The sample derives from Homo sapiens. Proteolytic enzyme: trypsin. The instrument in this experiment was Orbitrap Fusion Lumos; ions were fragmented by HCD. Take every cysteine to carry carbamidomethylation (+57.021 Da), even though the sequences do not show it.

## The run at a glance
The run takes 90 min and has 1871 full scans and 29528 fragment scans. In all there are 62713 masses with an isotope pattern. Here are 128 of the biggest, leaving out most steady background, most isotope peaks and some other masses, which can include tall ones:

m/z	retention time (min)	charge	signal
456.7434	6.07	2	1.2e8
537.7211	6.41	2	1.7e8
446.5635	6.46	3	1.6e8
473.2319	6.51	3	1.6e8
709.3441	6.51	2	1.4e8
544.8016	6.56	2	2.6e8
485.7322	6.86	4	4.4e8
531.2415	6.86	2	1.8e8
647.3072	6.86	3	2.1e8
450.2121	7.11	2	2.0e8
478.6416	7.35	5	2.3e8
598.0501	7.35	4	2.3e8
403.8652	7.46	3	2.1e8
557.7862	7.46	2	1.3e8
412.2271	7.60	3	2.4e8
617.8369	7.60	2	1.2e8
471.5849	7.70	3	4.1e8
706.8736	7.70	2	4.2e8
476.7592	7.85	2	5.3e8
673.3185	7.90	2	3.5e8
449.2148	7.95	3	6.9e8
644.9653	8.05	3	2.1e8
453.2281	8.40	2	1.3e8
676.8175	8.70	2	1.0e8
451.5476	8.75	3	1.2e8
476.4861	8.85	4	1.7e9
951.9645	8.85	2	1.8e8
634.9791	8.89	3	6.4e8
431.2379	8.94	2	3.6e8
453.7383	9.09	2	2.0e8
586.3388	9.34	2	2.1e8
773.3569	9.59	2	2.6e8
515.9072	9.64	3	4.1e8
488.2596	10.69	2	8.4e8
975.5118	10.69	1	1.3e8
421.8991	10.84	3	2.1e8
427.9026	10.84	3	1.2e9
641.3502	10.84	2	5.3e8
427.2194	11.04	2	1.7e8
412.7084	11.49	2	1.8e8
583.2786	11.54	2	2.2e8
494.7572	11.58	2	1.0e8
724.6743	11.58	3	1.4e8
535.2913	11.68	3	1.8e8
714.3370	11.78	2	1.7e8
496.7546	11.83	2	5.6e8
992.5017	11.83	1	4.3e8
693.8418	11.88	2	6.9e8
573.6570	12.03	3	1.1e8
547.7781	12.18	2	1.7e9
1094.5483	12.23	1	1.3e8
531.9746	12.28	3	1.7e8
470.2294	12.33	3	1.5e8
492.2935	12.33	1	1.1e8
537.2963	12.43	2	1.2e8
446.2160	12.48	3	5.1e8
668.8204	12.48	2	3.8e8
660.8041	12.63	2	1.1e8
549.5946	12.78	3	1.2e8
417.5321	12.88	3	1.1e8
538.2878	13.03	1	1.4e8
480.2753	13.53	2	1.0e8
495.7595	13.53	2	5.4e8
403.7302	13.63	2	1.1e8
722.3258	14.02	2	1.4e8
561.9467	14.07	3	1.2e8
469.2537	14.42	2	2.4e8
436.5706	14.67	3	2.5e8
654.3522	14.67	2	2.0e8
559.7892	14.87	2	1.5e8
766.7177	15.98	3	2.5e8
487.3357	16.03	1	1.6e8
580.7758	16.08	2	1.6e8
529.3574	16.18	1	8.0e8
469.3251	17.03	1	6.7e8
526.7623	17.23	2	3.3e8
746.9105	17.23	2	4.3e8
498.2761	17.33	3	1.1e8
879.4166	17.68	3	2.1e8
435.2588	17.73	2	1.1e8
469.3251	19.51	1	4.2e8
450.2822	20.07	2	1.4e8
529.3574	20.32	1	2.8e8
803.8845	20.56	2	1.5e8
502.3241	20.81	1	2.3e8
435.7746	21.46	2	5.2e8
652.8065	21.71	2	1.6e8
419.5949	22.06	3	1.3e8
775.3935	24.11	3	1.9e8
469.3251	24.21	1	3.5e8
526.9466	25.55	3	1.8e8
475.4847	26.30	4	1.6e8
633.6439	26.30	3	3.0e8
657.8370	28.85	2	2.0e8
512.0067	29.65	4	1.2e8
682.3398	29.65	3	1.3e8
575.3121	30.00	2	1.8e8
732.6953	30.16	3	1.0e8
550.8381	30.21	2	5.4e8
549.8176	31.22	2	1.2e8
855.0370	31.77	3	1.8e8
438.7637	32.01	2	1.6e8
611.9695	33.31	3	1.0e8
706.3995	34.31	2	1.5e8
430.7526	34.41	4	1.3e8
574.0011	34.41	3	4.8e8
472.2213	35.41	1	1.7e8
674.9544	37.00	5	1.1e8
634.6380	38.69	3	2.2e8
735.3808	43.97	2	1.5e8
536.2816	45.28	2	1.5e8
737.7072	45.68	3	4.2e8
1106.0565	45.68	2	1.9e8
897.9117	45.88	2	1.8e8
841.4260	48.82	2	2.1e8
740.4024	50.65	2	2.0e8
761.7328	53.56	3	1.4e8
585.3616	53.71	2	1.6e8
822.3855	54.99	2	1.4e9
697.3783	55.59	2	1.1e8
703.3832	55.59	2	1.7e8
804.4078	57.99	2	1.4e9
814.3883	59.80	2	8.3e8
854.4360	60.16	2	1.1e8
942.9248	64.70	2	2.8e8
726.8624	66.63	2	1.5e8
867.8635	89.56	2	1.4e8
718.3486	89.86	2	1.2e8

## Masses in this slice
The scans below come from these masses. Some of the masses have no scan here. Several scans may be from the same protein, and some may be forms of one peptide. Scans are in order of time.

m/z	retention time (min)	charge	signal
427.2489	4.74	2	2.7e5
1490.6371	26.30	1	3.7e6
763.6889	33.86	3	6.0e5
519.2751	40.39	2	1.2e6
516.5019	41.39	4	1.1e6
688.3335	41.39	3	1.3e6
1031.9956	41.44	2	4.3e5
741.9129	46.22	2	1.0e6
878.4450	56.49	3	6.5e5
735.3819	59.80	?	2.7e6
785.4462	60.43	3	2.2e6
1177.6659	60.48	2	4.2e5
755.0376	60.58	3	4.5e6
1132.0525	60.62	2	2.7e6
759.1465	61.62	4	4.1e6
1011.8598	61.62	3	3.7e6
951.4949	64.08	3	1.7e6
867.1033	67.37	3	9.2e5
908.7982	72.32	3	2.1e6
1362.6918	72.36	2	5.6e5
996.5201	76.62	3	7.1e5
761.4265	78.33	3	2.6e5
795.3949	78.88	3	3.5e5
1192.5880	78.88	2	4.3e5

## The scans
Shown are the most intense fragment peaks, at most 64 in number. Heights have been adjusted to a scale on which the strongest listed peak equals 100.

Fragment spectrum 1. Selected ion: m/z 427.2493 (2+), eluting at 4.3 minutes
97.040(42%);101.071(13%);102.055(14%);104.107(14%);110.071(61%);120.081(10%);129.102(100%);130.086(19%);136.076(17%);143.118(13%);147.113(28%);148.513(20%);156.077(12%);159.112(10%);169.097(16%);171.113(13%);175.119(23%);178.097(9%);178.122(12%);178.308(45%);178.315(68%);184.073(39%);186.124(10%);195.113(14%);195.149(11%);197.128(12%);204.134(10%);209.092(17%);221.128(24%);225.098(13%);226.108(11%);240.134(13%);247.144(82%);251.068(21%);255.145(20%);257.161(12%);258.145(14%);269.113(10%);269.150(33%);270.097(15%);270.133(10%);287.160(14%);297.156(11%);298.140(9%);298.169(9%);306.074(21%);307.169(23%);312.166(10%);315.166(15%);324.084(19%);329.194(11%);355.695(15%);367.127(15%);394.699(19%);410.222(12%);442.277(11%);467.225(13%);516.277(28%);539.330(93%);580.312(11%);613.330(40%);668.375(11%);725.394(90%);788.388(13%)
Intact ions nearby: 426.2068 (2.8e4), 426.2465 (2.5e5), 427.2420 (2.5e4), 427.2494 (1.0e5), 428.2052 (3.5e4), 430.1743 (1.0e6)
Peptide candidates:
#1 KGEPLGPR [confident]
Protein: Brefeldin A-inhibited guanine nucleotide-exchange protein 3 (ARFGEF3, Q5TH69)
Ions assigned: {"y1": 175.119, "y3": 329.194, "y4": 442.277, "y5": 539.330, "y6": 668.375, "y7": 725.394, "b2": 186.124, "b3": 315.166, "y2-NH3": 255.145, "y3-NH3": 312.166, "b2-NH3": 169.097, "b3-H2O": 297.156, "b3-NH3": 298.140, "imm E": 102.055}

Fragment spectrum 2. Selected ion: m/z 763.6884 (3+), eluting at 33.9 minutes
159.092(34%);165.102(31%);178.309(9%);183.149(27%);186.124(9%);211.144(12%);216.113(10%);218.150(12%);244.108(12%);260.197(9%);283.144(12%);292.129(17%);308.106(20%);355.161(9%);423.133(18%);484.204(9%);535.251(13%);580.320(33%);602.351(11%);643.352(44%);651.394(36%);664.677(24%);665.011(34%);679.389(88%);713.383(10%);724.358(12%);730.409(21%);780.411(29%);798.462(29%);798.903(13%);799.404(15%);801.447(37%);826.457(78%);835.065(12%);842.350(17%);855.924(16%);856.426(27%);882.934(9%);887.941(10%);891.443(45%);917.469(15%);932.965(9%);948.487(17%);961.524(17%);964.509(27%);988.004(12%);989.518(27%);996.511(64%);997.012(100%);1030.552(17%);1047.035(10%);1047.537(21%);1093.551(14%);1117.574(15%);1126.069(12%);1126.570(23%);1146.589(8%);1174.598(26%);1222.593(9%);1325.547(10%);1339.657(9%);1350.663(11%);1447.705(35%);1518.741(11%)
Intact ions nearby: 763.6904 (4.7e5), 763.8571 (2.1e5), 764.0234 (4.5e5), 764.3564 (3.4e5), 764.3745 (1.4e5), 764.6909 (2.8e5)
Peptide candidates:
#1 FCDYGKAPGAEEYAQQDVLK [confident]
Protein: 2',3'-cyclic-nucleotide 3'-phosphodiesterase (CNP, P09543)
Ions assigned: {"y2": 260.197, "y5": 602.351, "y6": 730.409, "y7": 801.447, "y8": 964.509, "y9": 1093.551, "y10": 1222.593, "y12": 1350.663, "y13": 1447.705, "y13++": 724.358, "y14": 1518.741, "b2": 308.106, "b3": 423.133, "b7": 842.350, "b12": 1325.547, "y6-NH3": 713.383}

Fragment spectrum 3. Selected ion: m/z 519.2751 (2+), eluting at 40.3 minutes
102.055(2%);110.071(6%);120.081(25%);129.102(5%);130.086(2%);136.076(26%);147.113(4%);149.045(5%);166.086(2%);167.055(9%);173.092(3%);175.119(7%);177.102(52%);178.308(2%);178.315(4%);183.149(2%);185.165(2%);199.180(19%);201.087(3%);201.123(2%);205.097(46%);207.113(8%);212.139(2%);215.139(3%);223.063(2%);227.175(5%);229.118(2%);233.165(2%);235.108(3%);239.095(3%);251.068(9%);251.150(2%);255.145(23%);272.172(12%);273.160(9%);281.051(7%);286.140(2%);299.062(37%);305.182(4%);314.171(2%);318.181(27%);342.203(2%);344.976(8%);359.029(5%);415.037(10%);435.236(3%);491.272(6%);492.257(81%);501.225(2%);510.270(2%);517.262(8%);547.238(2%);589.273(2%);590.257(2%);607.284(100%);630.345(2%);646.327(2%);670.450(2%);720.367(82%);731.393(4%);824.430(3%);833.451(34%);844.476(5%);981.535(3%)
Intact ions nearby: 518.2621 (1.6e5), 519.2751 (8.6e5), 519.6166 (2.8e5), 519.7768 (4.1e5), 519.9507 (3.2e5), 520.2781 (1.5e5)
Peptide candidates:
#1 GFLIDGYPR [confident]
Protein: Adenylate kinase isoenzyme 1 (AK1, P00568) (or a close relative)
Ions assigned: {"y1": 175.119, "y2": 272.172, "y3": 435.236, "y4": 492.257, "y5": 607.284, "y6": 720.367, "y7": 833.451, "b2": 205.097, "b3": 318.181, "y2-NH3": 255.145, "y5-H2O": 589.273, "y5-NH3": 590.257, "a2": 177.102, "parent-H2O++": 510.270, "int(LI-CO)": 199.180, "int(ID-CO)": 201.123, "int(LI)": 227.175, "int(ID)": 229.118, "int(IDG)": 286.140, "int(LID)": 342.203, "imm F": 120.081, "imm Y": 136.076}

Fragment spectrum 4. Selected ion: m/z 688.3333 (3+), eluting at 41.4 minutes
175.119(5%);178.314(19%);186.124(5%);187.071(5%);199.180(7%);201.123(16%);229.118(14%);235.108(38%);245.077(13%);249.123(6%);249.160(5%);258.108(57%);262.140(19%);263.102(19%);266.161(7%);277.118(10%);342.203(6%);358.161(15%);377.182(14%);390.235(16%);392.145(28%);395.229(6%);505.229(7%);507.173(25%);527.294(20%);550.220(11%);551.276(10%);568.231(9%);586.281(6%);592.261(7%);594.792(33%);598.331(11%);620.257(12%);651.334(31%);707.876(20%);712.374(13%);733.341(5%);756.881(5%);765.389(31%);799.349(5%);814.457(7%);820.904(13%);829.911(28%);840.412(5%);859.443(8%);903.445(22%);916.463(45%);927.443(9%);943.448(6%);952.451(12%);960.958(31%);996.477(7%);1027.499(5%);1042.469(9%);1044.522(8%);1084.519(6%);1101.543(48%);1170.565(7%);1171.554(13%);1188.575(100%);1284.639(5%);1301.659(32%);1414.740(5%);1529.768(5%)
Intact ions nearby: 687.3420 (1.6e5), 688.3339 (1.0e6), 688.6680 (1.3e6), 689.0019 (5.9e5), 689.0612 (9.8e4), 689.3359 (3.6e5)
Peptide candidates:
#1 AADFEDLLSGQGFNAHKDK [confident]
Protein: Auxilin (DNAJC6, O75061)
Ions assigned: {"y2": 262.140, "y3": 390.235, "y4": 527.294, "y5": 598.331, "y6": 712.374, "y7": 859.443, "y8": 916.463, "y9": 1044.522, "y10": 1101.543, "y10++": 551.276, "y11": 1188.575, "y11++": 594.792, "y12": 1301.659, "y12++": 651.334, "y13": 1414.740, "y13++": 707.876, "y14": 1529.768, "y14++": 765.389, "y15++": 829.911, "y16++": 903.445, "y17++": 960.958, "y18++": 996.477, "b3": 258.108, "y9-NH3": 1027.499, "y10-NH3": 1084.519, "y11-H2O": 1170.565, "y11-NH3": 1171.554, "y11-NH3++": 586.281, "y12-NH3": 1284.639, "y14-NH3++": 756.881, "y15-H2O++": 820.904, "y17-NH3++": 952.451, "int(AD)": 187.071, "int(LS)": 201.123, "int(DL)": 229.118, "int(DF-CO)": 235.108, "int(ED)": 245.077, "int(FE-CO)": 249.123, "int(DF)": 263.102, "int(HK)": 266.161, "int(FE)": 277.118, "int(DLL)": 342.203, "int(EDL)": 358.161, "int(DFE)": 392.145, "int(FEDL)": 505.229, "int(DFED)": 507.173}

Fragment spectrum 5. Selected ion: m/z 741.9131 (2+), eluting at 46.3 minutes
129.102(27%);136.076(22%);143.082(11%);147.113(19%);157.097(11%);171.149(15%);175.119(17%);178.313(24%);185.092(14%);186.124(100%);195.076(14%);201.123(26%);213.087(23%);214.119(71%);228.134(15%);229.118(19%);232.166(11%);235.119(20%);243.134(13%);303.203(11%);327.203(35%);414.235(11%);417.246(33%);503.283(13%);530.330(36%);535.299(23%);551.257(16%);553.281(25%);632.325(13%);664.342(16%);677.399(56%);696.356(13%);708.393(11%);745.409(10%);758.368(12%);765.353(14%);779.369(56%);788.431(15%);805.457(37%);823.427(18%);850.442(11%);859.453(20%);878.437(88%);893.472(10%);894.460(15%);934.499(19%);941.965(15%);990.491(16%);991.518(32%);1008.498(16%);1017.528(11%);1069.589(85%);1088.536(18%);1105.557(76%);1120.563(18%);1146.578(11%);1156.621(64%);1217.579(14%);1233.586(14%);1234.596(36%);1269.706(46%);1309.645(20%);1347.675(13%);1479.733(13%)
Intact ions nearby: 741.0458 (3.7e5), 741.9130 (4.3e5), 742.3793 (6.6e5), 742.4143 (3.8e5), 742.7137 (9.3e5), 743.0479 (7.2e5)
Peptide candidates:
#1 NVLSPLNLEEVQK [confident]
Protein: SH3-containing GRB2-like protein 3-interacting protein 1 (SGIP1, Q9BQI5)
Ions assigned: {"y1": 147.113, "y4": 503.283, "y5": 632.325, "y6": 745.409, "y7": 859.453, "y9": 1069.589, "y9++": 535.299, "y10": 1156.621, "y11": 1269.706, "b2": 214.119, "b3": 327.203, "b4": 414.235, "y1-H2O": 129.102, "a2": 186.124, "int(PLNLEE)": 696.356}

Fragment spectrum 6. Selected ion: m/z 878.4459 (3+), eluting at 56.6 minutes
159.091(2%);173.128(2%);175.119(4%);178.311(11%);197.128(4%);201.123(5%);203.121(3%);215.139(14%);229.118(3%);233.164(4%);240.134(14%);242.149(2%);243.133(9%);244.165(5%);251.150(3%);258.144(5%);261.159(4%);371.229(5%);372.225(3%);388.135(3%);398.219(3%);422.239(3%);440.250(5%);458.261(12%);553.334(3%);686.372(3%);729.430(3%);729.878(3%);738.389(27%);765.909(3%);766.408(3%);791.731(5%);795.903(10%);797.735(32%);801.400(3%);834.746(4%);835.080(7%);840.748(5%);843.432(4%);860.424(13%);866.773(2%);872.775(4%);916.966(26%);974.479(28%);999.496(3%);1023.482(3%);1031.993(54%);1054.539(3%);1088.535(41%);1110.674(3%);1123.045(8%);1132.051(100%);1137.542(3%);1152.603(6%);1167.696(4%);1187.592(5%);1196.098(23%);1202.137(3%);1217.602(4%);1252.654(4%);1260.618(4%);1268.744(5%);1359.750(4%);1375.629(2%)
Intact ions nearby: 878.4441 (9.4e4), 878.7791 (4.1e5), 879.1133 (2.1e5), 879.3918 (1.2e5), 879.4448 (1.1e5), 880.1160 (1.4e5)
Peptide candidates:
#1 LEKSIDDLEDQLYQQLEQNRR [confident]
Protein: Isoform 5 of Tropomyosin alpha-1 chain (TPM1, P09493-5)
Ions assigned: {"y1": 175.119, "y11++": 738.389, "y12++": 795.903, "y13++": 860.424, "y14++": 916.966, "y15++": 974.479, "y16++": 1031.993, "y17++": 1088.535, "y18++": 1132.051, "y19++": 1196.098, "y19+++": 797.735, "y20++": 1260.618, "y20+++": 840.748, "b2": 243.133, "b3": 371.229, "b4": 458.261, "b6": 686.372, "b7": 801.400, "y8-NH3": 1054.539, "y9-NH3": 1217.602, "y11-NH3++": 729.878, "y16-NH3++": 1023.482, "y18-H2O++": 1123.045, "y19-NH3++": 1187.592, "b4-H2O": 440.250, "b5-H2O": 553.334, "a2": 215.139, "parent-NH3+++": 872.775, "int(SI-CO)": 173.128, "int(SI)": 201.123, "int(ID)": 229.118, "int(EK-H2O)": 240.134, "int(QL)": 242.149, "int(EK)": 258.144}

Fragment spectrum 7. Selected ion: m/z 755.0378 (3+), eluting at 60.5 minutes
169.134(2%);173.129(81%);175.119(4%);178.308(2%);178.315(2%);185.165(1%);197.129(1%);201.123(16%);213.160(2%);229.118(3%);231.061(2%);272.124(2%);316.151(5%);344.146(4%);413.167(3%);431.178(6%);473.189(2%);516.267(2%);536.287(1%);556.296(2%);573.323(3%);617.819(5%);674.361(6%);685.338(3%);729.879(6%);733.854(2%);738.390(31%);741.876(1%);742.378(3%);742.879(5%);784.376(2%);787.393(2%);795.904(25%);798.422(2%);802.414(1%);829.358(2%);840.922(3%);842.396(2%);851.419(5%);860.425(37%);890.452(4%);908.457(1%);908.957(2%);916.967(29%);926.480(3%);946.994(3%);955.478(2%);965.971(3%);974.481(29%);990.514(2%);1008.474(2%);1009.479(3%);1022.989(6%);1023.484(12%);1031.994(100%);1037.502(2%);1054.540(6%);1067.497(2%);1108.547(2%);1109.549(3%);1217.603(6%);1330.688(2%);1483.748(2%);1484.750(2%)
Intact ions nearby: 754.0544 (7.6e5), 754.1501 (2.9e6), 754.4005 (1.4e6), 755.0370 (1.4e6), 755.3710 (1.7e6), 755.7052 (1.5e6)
Compared with scan 6, this peptide measures about 370.22 Da lighter. Shared peaks include that scan's y1, y11++, y12++, y13++, y14++, y15++ and y16++. Moved by the same mass: that scan's b6 to 316.151 (b3 here), b7 to 431.178 (b4 here).
Peptide candidates:
#1 SIDDLEDQLYQQLEQNRR [confident]
Protein: Isoform 5 of Tropomyosin alpha-1 chain (TPM1, P09493-5)
Ions assigned: {"y1": 175.119, "y4": 573.323, "y8++": 536.287, "y9++": 617.819, "y10++": 674.361, "y11++": 738.390, "y12++": 795.904, "y13++": 860.425, "y14++": 916.967, "y15++": 974.481, "y16++": 1031.994, "b2": 201.123, "b3": 316.151, "b4": 431.178, "y4-NH3": 556.296, "y5-NH3": 685.338, "y6-NH3": 798.422, "y7-NH3": 926.480, "y8-NH3": 1054.540, "y9-NH3": 1217.603, "y10-NH3": 1330.688, "y11-NH3++": 729.879, "y12-NH3++": 787.393, "y13-H2O++": 851.419, "y14-NH3++": 908.457, "y15-NH3++": 965.971, "y16-H2O++": 1022.989, "y16-NH3++": 1023.484, "b4-H2O": 413.167, "a2": 173.129, "int(ID)": 229.118, "int(DD)": 231.061, "int(IDD)": 344.146, "int(DDLE)": 473.189, "y14-NH3++ isotope": 908.957}

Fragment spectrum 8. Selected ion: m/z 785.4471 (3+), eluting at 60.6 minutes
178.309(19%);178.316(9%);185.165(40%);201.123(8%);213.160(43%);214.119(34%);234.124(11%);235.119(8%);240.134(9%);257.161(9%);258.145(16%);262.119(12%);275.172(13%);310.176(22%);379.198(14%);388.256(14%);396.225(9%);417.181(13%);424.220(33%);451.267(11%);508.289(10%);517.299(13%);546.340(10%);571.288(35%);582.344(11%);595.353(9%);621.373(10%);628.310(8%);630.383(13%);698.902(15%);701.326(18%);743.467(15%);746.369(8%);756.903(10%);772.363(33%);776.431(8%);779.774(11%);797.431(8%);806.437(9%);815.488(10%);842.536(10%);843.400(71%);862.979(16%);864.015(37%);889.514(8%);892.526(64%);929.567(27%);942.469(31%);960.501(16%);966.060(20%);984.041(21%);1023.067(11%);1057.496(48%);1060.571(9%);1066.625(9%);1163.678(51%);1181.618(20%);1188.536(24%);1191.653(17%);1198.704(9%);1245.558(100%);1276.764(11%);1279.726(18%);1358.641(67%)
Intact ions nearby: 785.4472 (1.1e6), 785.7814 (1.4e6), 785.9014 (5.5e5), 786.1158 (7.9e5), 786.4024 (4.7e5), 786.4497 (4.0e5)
Peptide candidates:
#1 [Gln->pyro-Glu]-QVVNFGPGPAKLPHSVLLEIQK [confident]
Protein: Phosphoserine aminotransferase (PSAT1, Q9Y617)
Ions assigned: {"y2": 275.172, "y3": 388.256, "y4": 517.299, "y5": 630.383, "y6": 743.467, "y7": 842.536, "y8": 929.567, "y9": 1066.625, "y10": 1163.678, "y10++": 582.344, "y11": 1276.764, "y15++": 815.488, "y16++": 864.015, "y17++": 892.526, "y18++": 966.060, "b3": 310.176, "b4": 424.220, "b5": 571.288, "b6": 628.310, "b12": 1191.653, "b15++": 756.903, "b16++": 806.437, "b17++": 862.979, "b19++": 984.041, "y2-H2O": 257.161, "y2-NH3": 258.145, "b16-H2O++": 797.431, "a4": 396.225, "parent-NH3+++": 779.774, "int(VN)": 214.119, "int(NF-CO)": 234.124, "int(PH)": 235.119, "int(NF)": 262.119, "int(PGPAK)": 451.267}
Apparently also in the isolation window: IVIGMDVAASEFYR/2 at m/z 785.90, with b2 213.160, y5 701.326, y6 772.363, y7 843.400, y8 942.469, y9 1057.496, y10 1188.536, y11 1245.558, y12 1358.641

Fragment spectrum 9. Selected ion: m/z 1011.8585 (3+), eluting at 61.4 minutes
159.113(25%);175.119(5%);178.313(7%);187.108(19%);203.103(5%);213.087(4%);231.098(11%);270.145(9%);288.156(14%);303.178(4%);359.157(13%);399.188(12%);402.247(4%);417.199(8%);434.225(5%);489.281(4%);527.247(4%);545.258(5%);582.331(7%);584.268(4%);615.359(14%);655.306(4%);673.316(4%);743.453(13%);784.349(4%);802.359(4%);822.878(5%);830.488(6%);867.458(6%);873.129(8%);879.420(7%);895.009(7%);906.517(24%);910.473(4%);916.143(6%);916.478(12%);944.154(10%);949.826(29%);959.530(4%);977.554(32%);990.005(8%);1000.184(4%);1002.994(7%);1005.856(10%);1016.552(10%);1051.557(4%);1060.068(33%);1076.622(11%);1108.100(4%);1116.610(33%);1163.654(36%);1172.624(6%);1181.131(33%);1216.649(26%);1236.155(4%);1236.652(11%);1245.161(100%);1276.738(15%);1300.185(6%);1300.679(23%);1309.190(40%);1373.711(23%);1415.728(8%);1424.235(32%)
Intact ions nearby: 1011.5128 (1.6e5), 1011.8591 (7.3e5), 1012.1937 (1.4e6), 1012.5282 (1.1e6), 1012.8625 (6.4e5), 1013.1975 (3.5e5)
Peptide candidates:
#1 SVTEQGAELSNEERNLLSVAYKNVVGAR [confident]
Protein: 14-3-3 protein zeta/delta (YWHAZ, P63104)
Ions assigned: {"y1": 175.119, "y3": 303.178, "y4": 402.247, "y6": 615.359, "y7": 743.453, "y8": 906.517, "y9": 977.554, "y9++": 489.281, "y10": 1076.622, "y11": 1163.654, "y11++": 582.331, "y12": 1276.738, "y15++": 830.488, "y16++": 895.009, "y17++": 959.530, "y18++": 1016.552, "y19++": 1060.068, "y20++": 1116.610, "y21++": 1181.131, "y22++": 1216.649, "y23++": 1245.161, "y24++": 1309.190, "y25++": 1373.711, "y25+++": 916.143, "y26++": 1424.235, "y26+++": 949.826, "b2": 187.108, "b3": 288.156, "b4": 417.199, "b5": 545.258, "b7": 673.316, "b8": 802.359, "b15++": 822.878, "b16++": 879.420, "y19-NH3++": 1051.557, "y20-NH3++": 1108.100, "y21-NH3++": 1172.624, "y23-H2O++": 1236.155, "y23-NH3++": 1236.652, "y24-H2O++": 1300.185, "y24-NH3++": 1300.679, "y26-NH3++": 1415.728, "b3-H2O": 270.145, "b4-H2O": 399.188, "b5-H2O": 527.247, "b6-H2O": 584.268, "b7-H2O": 655.306, "b8-H2O": 784.349, "a2": 159.113, "parent-H2O+++": 1005.856, "int(TE-CO)": 203.103, "int(TE-H2O)": 213.087, "int(TE)": 231.098, "int(TEQ)": 359.157, "y25+++ isotope": 916.478}

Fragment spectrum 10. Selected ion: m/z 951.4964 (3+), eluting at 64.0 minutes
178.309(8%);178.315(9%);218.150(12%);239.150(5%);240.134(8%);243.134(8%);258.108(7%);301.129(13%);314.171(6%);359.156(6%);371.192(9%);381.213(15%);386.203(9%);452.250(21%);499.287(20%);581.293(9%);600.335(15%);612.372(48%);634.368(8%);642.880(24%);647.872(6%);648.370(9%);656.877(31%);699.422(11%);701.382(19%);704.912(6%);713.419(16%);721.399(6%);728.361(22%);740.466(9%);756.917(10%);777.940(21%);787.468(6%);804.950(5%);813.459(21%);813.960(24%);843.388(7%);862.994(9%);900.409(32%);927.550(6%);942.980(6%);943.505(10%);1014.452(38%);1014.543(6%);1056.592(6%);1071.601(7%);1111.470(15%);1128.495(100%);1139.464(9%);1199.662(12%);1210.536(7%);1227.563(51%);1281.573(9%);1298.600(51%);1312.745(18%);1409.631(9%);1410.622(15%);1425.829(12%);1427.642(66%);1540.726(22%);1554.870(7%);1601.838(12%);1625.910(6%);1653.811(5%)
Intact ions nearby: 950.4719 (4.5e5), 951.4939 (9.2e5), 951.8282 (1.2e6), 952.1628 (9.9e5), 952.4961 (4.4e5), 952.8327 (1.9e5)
Peptide candidates:
#1 KQEIIKTTEQLIEAVNNGDFEAYAK [confident]
Protein: Calcium/calmodulin-dependent protein kinase type II subunit beta (CAMK2B, Q13554)
Ions assigned: {"y2": 218.150, "y3": 381.213, "y4": 452.250, "y5": 581.293, "y6": 728.361, "y7": 843.388, "y8": 900.409, "y9": 1014.452, "y10": 1128.495, "y11": 1227.563, "y12": 1298.600, "y13": 1427.642, "y14": 1540.726, "y15": 1653.811, "b3": 386.203, "b4": 499.287, "b5": 612.372, "b6": 740.466, "b9": 1071.601, "b10": 1199.662, "b10++": 600.335, "b11": 1312.745, "b11++": 656.877, "b12": 1425.829, "b12++": 713.419, "b13": 1554.870, "b13++": 777.940, "b14": 1625.910, "b14++": 813.459, "b15++": 862.994, "y10-NH3": 1111.470, "y11-NH3": 1210.536, "y12-NH3": 1281.573, "y13-H2O": 1409.631, "y13-NH3": 1410.622, "b2-H2O": 239.150, "b2-NH3": 240.134, "b11-H2O++": 647.872, "b11-NH3++": 648.370, "b12-NH3++": 704.912, "b14-NH3++": 804.950, "int(EI)": 243.134, "int(QE)": 258.108, "int(IEA)": 314.171, "int(TEQ)": 359.156, "int(QEI)": 371.192, "b14++ isotope": 813.960}

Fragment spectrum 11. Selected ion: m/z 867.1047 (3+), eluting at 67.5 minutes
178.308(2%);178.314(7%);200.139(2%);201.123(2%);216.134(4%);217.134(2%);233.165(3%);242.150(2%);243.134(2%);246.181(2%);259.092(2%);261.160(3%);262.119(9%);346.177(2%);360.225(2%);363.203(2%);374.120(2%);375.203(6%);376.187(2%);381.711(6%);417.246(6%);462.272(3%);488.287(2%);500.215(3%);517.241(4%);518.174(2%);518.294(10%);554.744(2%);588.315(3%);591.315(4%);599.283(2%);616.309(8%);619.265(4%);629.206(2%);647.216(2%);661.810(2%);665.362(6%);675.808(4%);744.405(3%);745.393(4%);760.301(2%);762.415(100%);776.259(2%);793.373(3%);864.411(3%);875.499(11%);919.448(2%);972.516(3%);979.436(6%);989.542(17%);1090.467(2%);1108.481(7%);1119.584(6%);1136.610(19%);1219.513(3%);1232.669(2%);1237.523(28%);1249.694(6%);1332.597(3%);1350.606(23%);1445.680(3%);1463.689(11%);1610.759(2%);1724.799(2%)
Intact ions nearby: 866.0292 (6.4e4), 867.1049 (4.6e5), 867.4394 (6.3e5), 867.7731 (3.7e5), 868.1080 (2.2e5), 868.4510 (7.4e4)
Peptide candidates:
#1 SKFVESDADEELLFNIPFTGNVK [confident]
Protein: PITH domain-containing protein 1 (PITHD1, Q9GZP4)
Ions assigned: {"y2": 246.181, "y3": 360.225, "y4": 417.246, "y5": 518.294, "y6": 665.362, "y7": 762.415, "y7++": 381.711, "y8": 875.499, "y9": 989.542, "y10": 1136.610, "y11": 1249.694, "b2": 216.134, "b3": 363.203, "b4": 462.272, "b5": 591.315, "b7": 793.373, "b8": 864.411, "b9": 979.436, "b10": 1108.481, "b10++": 554.744, "b11": 1237.523, "b11++": 619.265, "b12": 1350.606, "b12++": 675.808, "b13": 1463.689, "b14": 1610.759, "b15": 1724.799, "b16++": 919.448, "y7-H2O": 744.405, "y7-NH3": 745.393, "y9-NH3": 972.516, "y10-NH3": 1119.584, "y11-NH3": 1232.669, "b3-NH3": 346.177, "b10-H2O": 1090.467, "b11-H2O": 1219.513, "b12-H2O": 1332.597, "b13-H2O": 1445.680, "int(LF-CO)": 233.165, "int(EL)": 243.134, "int(EE)": 259.092, "int(LF)": 261.160, "int(FN)": 262.119, "int(DEE)": 374.120, "int(LFN)": 375.203, "int(FVE)": 376.187, "int(LLFN)": 488.287, "int(PFTGN)": 517.241, "int(PFTGNV)": 616.309}

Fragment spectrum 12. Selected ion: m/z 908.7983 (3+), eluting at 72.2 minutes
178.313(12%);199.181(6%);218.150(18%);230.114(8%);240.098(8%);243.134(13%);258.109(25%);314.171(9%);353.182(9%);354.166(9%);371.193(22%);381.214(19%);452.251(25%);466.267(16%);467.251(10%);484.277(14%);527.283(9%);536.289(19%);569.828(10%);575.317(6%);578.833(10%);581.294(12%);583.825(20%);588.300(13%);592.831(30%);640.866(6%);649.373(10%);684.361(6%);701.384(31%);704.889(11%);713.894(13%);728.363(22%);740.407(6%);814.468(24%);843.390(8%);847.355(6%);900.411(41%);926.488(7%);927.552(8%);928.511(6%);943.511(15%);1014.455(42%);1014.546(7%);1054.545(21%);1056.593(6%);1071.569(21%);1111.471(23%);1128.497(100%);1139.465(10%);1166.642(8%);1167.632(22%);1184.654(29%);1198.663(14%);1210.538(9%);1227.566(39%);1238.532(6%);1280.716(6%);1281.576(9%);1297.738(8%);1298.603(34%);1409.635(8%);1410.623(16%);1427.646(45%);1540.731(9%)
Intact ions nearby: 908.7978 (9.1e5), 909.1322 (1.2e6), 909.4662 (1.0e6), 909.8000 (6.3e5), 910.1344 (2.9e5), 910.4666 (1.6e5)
Against scan 10, this peptide measures about 128.09 Da lighter. The peaks in common include scan 10's y7, y8, y9, y10, y11, y12, y13 and y14. Moved by the same mass: scan 10's b3 to 258.109 (b2 here), b4 to 371.193 (b3 here), b5 to 484.277 (b4 here), b9 to 943.511 (b8 here), b10 to 1071.569 (b9 here).
Peptide candidates:
#1 QEIIKTTEQLIEAVNNGDFEAYAK [confident]
Protein: Calcium/calmodulin-dependent protein kinase type II subunit beta (CAMK2B, Q13554)
Ions assigned: {"y2": 218.150, "y3": 381.214, "y4": 452.251, "y5": 581.294, "y6": 728.363, "y7": 843.390, "y8": 900.411, "y9": 1014.455, "y10": 1128.497, "y11": 1227.566, "y12": 1298.603, "y13": 1427.646, "y14": 1540.731, "b2": 258.109, "b3": 371.193, "b4": 484.277, "b7": 814.468, "b8": 943.511, "b9": 1071.569, "b9++": 536.289, "b10": 1184.654, "b10++": 592.831, "b11": 1297.738, "b11++": 649.373, "b12++": 713.894, "y10-NH3": 1111.471, "y11-NH3": 1210.538, "y12-NH3": 1281.576, "y13-H2O": 1409.635, "y13-NH3": 1410.623, "b2-H2O": 240.098, "b3-H2O": 353.182, "b3-NH3": 354.166, "b4-H2O": 466.267, "b4-NH3": 467.251, "b8-NH3": 926.488, "b9-NH3": 1054.545, "b9-H2O++": 527.283, "b10-H2O": 1166.642, "b10-NH3": 1167.632, "b10-H2O++": 583.825, "b11-NH3": 1280.716, "b11-NH3++": 640.866, "b12-H2O++": 704.889, "b13-H2O++": 740.407, "a2": 230.114, "int(EI)": 243.134, "int(IEA)": 314.171}

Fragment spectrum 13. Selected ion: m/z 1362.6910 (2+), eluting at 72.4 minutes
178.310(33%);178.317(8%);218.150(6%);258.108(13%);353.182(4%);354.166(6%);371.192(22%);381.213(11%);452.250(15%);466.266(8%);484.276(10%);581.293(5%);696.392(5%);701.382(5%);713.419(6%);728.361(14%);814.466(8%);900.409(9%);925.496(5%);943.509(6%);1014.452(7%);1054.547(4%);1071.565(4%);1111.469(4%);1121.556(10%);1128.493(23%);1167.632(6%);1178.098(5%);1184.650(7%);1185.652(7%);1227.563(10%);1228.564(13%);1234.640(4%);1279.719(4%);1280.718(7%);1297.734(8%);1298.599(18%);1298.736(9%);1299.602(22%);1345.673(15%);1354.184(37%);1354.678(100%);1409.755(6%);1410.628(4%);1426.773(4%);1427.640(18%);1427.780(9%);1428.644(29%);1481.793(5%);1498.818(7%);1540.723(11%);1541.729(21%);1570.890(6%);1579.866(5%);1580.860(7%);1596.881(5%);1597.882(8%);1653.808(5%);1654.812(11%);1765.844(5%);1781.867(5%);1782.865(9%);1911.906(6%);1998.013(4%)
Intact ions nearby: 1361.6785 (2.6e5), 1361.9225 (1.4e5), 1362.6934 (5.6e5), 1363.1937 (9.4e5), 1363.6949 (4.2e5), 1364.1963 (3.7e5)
Same neutral mass as scan 12, at another charge and at about the same time. The peaks in common include that scan's y6, y8, y9, y10, y11, y12, y13 and y14.
Peptide candidates:
#1 QEIIKTTEQLIEAVNNGDFEAYAK [confident]
Protein: Calcium/calmodulin-dependent protein kinase type II subunit beta (CAMK2B, Q13554)
Ions assigned: {"y2": 218.150, "y3": 381.213, "y4": 452.250, "y5": 581.293, "y6": 728.361, "y8": 900.409, "y9": 1014.452, "y10": 1128.493, "y11": 1227.563, "y12": 1298.599, "y13": 1427.640, "y14": 1540.723, "y15": 1653.808, "y16": 1781.867, "b2": 258.108, "b3": 371.192, "b4": 484.276, "b6": 713.419, "b7": 814.466, "b8": 943.509, "b9": 1071.565, "b10": 1184.650, "b11": 1297.734, "b12": 1426.773, "b14": 1596.881, "y10-NH3": 1111.469, "y13-NH3": 1410.628, "b3-H2O": 353.182, "b3-NH3": 354.166, "b4-H2O": 466.266, "b6-NH3": 696.392, "b8-H2O": 925.496, "b9-NH3": 1054.547, "b10-NH3": 1167.632, "b11-H2O": 1279.719, "b11-NH3": 1280.718, "b12-NH3": 1409.755, "b14-NH3": 1579.866, "parent-NH3++": 1354.184, "b10 isotope": 1185.652, "y11 isotope": 1228.564, "b11 isotope": 1298.736, "y12 isotope": 1299.602, "parent-NH3++ isotope": 1354.678, "y13 isotope": 1428.644, "b14-NH3 isotope": 1580.860, "b14 isotope": 1597.882, "y16 isotope": 1782.865}

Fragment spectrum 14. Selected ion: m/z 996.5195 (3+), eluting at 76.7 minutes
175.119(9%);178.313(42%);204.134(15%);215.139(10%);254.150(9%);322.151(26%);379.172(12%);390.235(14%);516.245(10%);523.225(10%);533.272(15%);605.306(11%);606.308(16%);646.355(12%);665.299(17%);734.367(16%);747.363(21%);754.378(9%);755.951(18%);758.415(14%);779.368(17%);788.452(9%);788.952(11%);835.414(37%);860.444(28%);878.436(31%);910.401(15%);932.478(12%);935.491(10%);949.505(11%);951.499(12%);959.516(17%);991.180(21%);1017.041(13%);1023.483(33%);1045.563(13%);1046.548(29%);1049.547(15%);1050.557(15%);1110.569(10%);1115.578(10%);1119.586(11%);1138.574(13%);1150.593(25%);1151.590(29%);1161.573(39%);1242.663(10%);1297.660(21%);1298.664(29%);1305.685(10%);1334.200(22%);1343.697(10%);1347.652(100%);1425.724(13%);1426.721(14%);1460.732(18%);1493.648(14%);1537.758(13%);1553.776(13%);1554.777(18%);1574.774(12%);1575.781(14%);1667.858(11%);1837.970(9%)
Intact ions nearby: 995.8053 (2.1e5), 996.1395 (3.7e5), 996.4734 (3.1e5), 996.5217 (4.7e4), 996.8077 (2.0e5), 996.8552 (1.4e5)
Peptide candidates:
#1 [Acetyl]-AAHGGSAASSALKGLIQQFTTITGASESVGK [confident]
Protein: UBX domain-containing protein 7 (UBXN7, O94888)
Ions assigned: {"y2": 204.134, "y4": 390.235, "y6": 606.308, "y8": 734.367, "y9": 835.414, "y11": 1049.547, "y12": 1150.593, "y13": 1297.660, "y14": 1425.724, "y15": 1553.776, "b3": 322.151, "b4": 379.172, "b6": 523.225, "b8": 665.299, "b11": 910.401, "b12": 1023.483, "y11 isotope": 1050.557, "y12 isotope": 1151.590, "y13 isotope": 1298.664, "y14 isotope": 1426.721, "y15 isotope": 1554.777}

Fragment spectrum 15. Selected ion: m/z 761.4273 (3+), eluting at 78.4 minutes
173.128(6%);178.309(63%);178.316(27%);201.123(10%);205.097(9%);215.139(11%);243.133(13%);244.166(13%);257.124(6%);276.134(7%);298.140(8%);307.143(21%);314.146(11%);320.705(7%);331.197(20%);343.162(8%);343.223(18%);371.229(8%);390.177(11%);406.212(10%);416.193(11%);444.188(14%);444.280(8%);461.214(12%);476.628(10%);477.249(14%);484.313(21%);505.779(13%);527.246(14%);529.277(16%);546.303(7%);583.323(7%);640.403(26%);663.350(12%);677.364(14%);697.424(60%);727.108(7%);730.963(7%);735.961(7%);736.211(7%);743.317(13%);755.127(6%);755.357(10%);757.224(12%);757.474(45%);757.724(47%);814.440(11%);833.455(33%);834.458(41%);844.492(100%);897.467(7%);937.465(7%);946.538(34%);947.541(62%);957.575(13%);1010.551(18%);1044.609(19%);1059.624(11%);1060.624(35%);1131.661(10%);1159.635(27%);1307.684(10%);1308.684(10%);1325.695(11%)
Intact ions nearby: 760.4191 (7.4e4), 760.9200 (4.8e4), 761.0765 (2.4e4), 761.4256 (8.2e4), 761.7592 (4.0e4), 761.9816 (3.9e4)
Peptide candidates:
#1 IEKLPSINDLDSIFGPVLSPK [confident]
Protein: SH3-containing GRB2-like protein 3-interacting protein 1 (SGIP1, Q9BQI5)
Ions assigned: {"y2": 244.166, "y3": 331.197, "y4": 444.280, "y6": 640.403, "y6++": 320.705, "y7": 697.424, "y8": 844.492, "y9": 957.575, "y10": 1044.609, "y11": 1159.635, "b2": 243.133, "b3": 371.229, "b4": 484.313, "b9": 1010.551, "b9++": 505.779, "b12": 1325.695, "b12++": 663.350, "b12-H2O": 1307.684, "a2": 215.139, "int(IND)": 343.162, "int(PSIND)": 527.246, "b12-H2O isotope": 1308.684}
Apparently also in the isolation window: FGANAILGVSLAVCK/2 at m/z 760.42, with b2 205.097, b3 276.134, y2 307.143, b4 390.177, y3 406.212, b5 461.214, y4 477.249, y6 677.364, y8 833.455, y9 946.538, y10 1059.624

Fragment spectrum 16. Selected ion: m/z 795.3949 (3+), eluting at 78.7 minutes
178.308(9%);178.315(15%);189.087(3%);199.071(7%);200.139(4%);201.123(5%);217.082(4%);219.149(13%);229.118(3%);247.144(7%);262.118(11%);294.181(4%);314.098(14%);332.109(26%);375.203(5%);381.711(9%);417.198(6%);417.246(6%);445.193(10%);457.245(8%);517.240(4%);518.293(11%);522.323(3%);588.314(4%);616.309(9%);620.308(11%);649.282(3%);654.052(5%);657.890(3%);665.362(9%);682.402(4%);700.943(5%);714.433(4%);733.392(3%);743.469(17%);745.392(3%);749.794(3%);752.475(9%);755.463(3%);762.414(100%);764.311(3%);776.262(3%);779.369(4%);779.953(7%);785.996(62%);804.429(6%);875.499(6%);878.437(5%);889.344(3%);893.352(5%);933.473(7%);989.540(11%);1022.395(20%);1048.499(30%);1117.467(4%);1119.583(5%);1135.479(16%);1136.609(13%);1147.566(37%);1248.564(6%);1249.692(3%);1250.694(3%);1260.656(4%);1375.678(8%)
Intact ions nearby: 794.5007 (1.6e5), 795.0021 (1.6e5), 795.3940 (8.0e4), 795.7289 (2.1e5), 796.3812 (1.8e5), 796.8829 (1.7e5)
Against scan 11, the neutral mass is about 215.13 Da lighter. Shared peaks include scan 11's y5, y6, y7, y7++, y8, y9, y10 and y11. Moved by the same mass: scan 11's b4 to 247.144 (b2 here), b8 to 649.282 (b6 here), b9 to 764.311 (b7 here), b10 to 893.352 (b8 here), b11 to 1022.395 (b9 here).
Peptide candidates:
#1 FVESDADEELLFNIPFTGNVK [confident]
Protein: PITH domain-containing protein 1 (PITHD1, Q9GZP4)
Ions assigned: {"y4": 417.246, "y5": 518.293, "y6": 665.362, "y7": 762.414, "y7++": 381.711, "y8": 875.499, "y9": 989.540, "y10": 1136.609, "y11": 1249.692, "b2": 247.144, "b6": 649.282, "b7": 764.311, "b8": 893.352, "b9": 1022.395, "b10": 1135.479, "b11": 1248.564, "y7-NH3": 745.392, "y10-NH3": 1119.583, "b10-H2O": 1117.467, "a2": 219.149, "int(LFN)": 375.203, "int(PFTGN)": 517.240, "int(PFTGNV)": 616.309, "y11 isotope": 1250.694}
Apparently also in the isolation window: DTDIVDEAIYYFK/2 at m/z 796.38, with b2 217.082, y2 294.181, b3 332.109, b4 445.193, y3 457.245, y4 620.308, y5 733.392, y6 804.429, y7 933.473, y8 1048.499, y9 1147.566, y10 1260.656, y11 1375.678

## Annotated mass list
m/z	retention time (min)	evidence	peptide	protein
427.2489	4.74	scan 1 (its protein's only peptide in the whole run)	KGEPLGPR	ARFGEF3 (rests on one peptide)
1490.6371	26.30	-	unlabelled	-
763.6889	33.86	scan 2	FCDYGKAPGAEEYAQQDVLK	CNP
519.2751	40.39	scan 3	GFLIDGYPR	AK1 (or a close relative)
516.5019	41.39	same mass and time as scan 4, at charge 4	AADFEDLLSGQGFNAHKDK	DNAJC6
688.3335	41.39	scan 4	AADFEDLLSGQGFNAHKDK	DNAJC6
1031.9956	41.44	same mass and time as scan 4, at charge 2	AADFEDLLSGQGFNAHKDK	DNAJC6
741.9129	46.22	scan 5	NVLSPLNLEEVQK	SGIP1
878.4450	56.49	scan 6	LEKSIDDLEDQLYQQLEQNRR	TPM1
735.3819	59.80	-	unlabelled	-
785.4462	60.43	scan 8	[Gln->pyro-Glu]-QVVNFGPGPAKLPHSVLLEIQK	PSAT1
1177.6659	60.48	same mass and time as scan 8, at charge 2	[Gln->pyro-Glu]-QVVNFGPGPAKLPHSVLLEIQK	PSAT1
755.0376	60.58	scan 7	SIDDLEDQLYQQLEQNRR	TPM1
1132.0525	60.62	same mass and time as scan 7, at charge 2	SIDDLEDQLYQQLEQNRR	TPM1
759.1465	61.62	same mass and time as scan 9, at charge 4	SVTEQGAELSNEERNLLSVAYKNVVGAR	YWHAZ
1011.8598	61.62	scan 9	SVTEQGAELSNEERNLLSVAYKNVVGAR	YWHAZ
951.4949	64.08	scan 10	KQEIIKTTEQLIEAVNNGDFEAYAK	CAMK2B
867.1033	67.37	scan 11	SKFVESDADEELLFNIPFTGNVK	PITHD1
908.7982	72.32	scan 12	QEIIKTTEQLIEAVNNGDFEAYAK	CAMK2B
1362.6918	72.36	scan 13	QEIIKTTEQLIEAVNNGDFEAYAK	CAMK2B
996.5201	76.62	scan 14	[Acetyl]-AAHGGSAASSALKGLIQQFTTITGASESVGK	UBXN7
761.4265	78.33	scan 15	IEKLPSINDLDSIFGPVLSPK	SGIP1
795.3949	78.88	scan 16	FVESDADEELLFNIPFTGNVK	PITHD1
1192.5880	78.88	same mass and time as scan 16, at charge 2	FVESDADEELLFNIPFTGNVK	PITHD1

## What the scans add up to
- Scans 5 and 15: 2 peptides of SH3-containing GRB2-like protein 3-interacting protein 1 (SGIP1, Q9BQI5). These scans cover residues 282-302 and 369-381 of its 828 residues.
- Scans 6 and 7: 2 peptides of Isoform 5 of Tropomyosin alpha-1 chain (TPM1, P09493-5). These scans cover residues 213-233 of its 245 residues.
- Scans 10, 12 and 13: 2 peptides of Calcium/calmodulin-dependent protein kinase type II subunit beta (CAMK2B, Q13554). These scans cover residues 535-559 of its 666 residues.
- Scans 11 and 16: 2 peptides of PITH domain-containing protein 1 (PITHD1, Q9GZP4). These scans cover residues 65-87 of its 211 residues.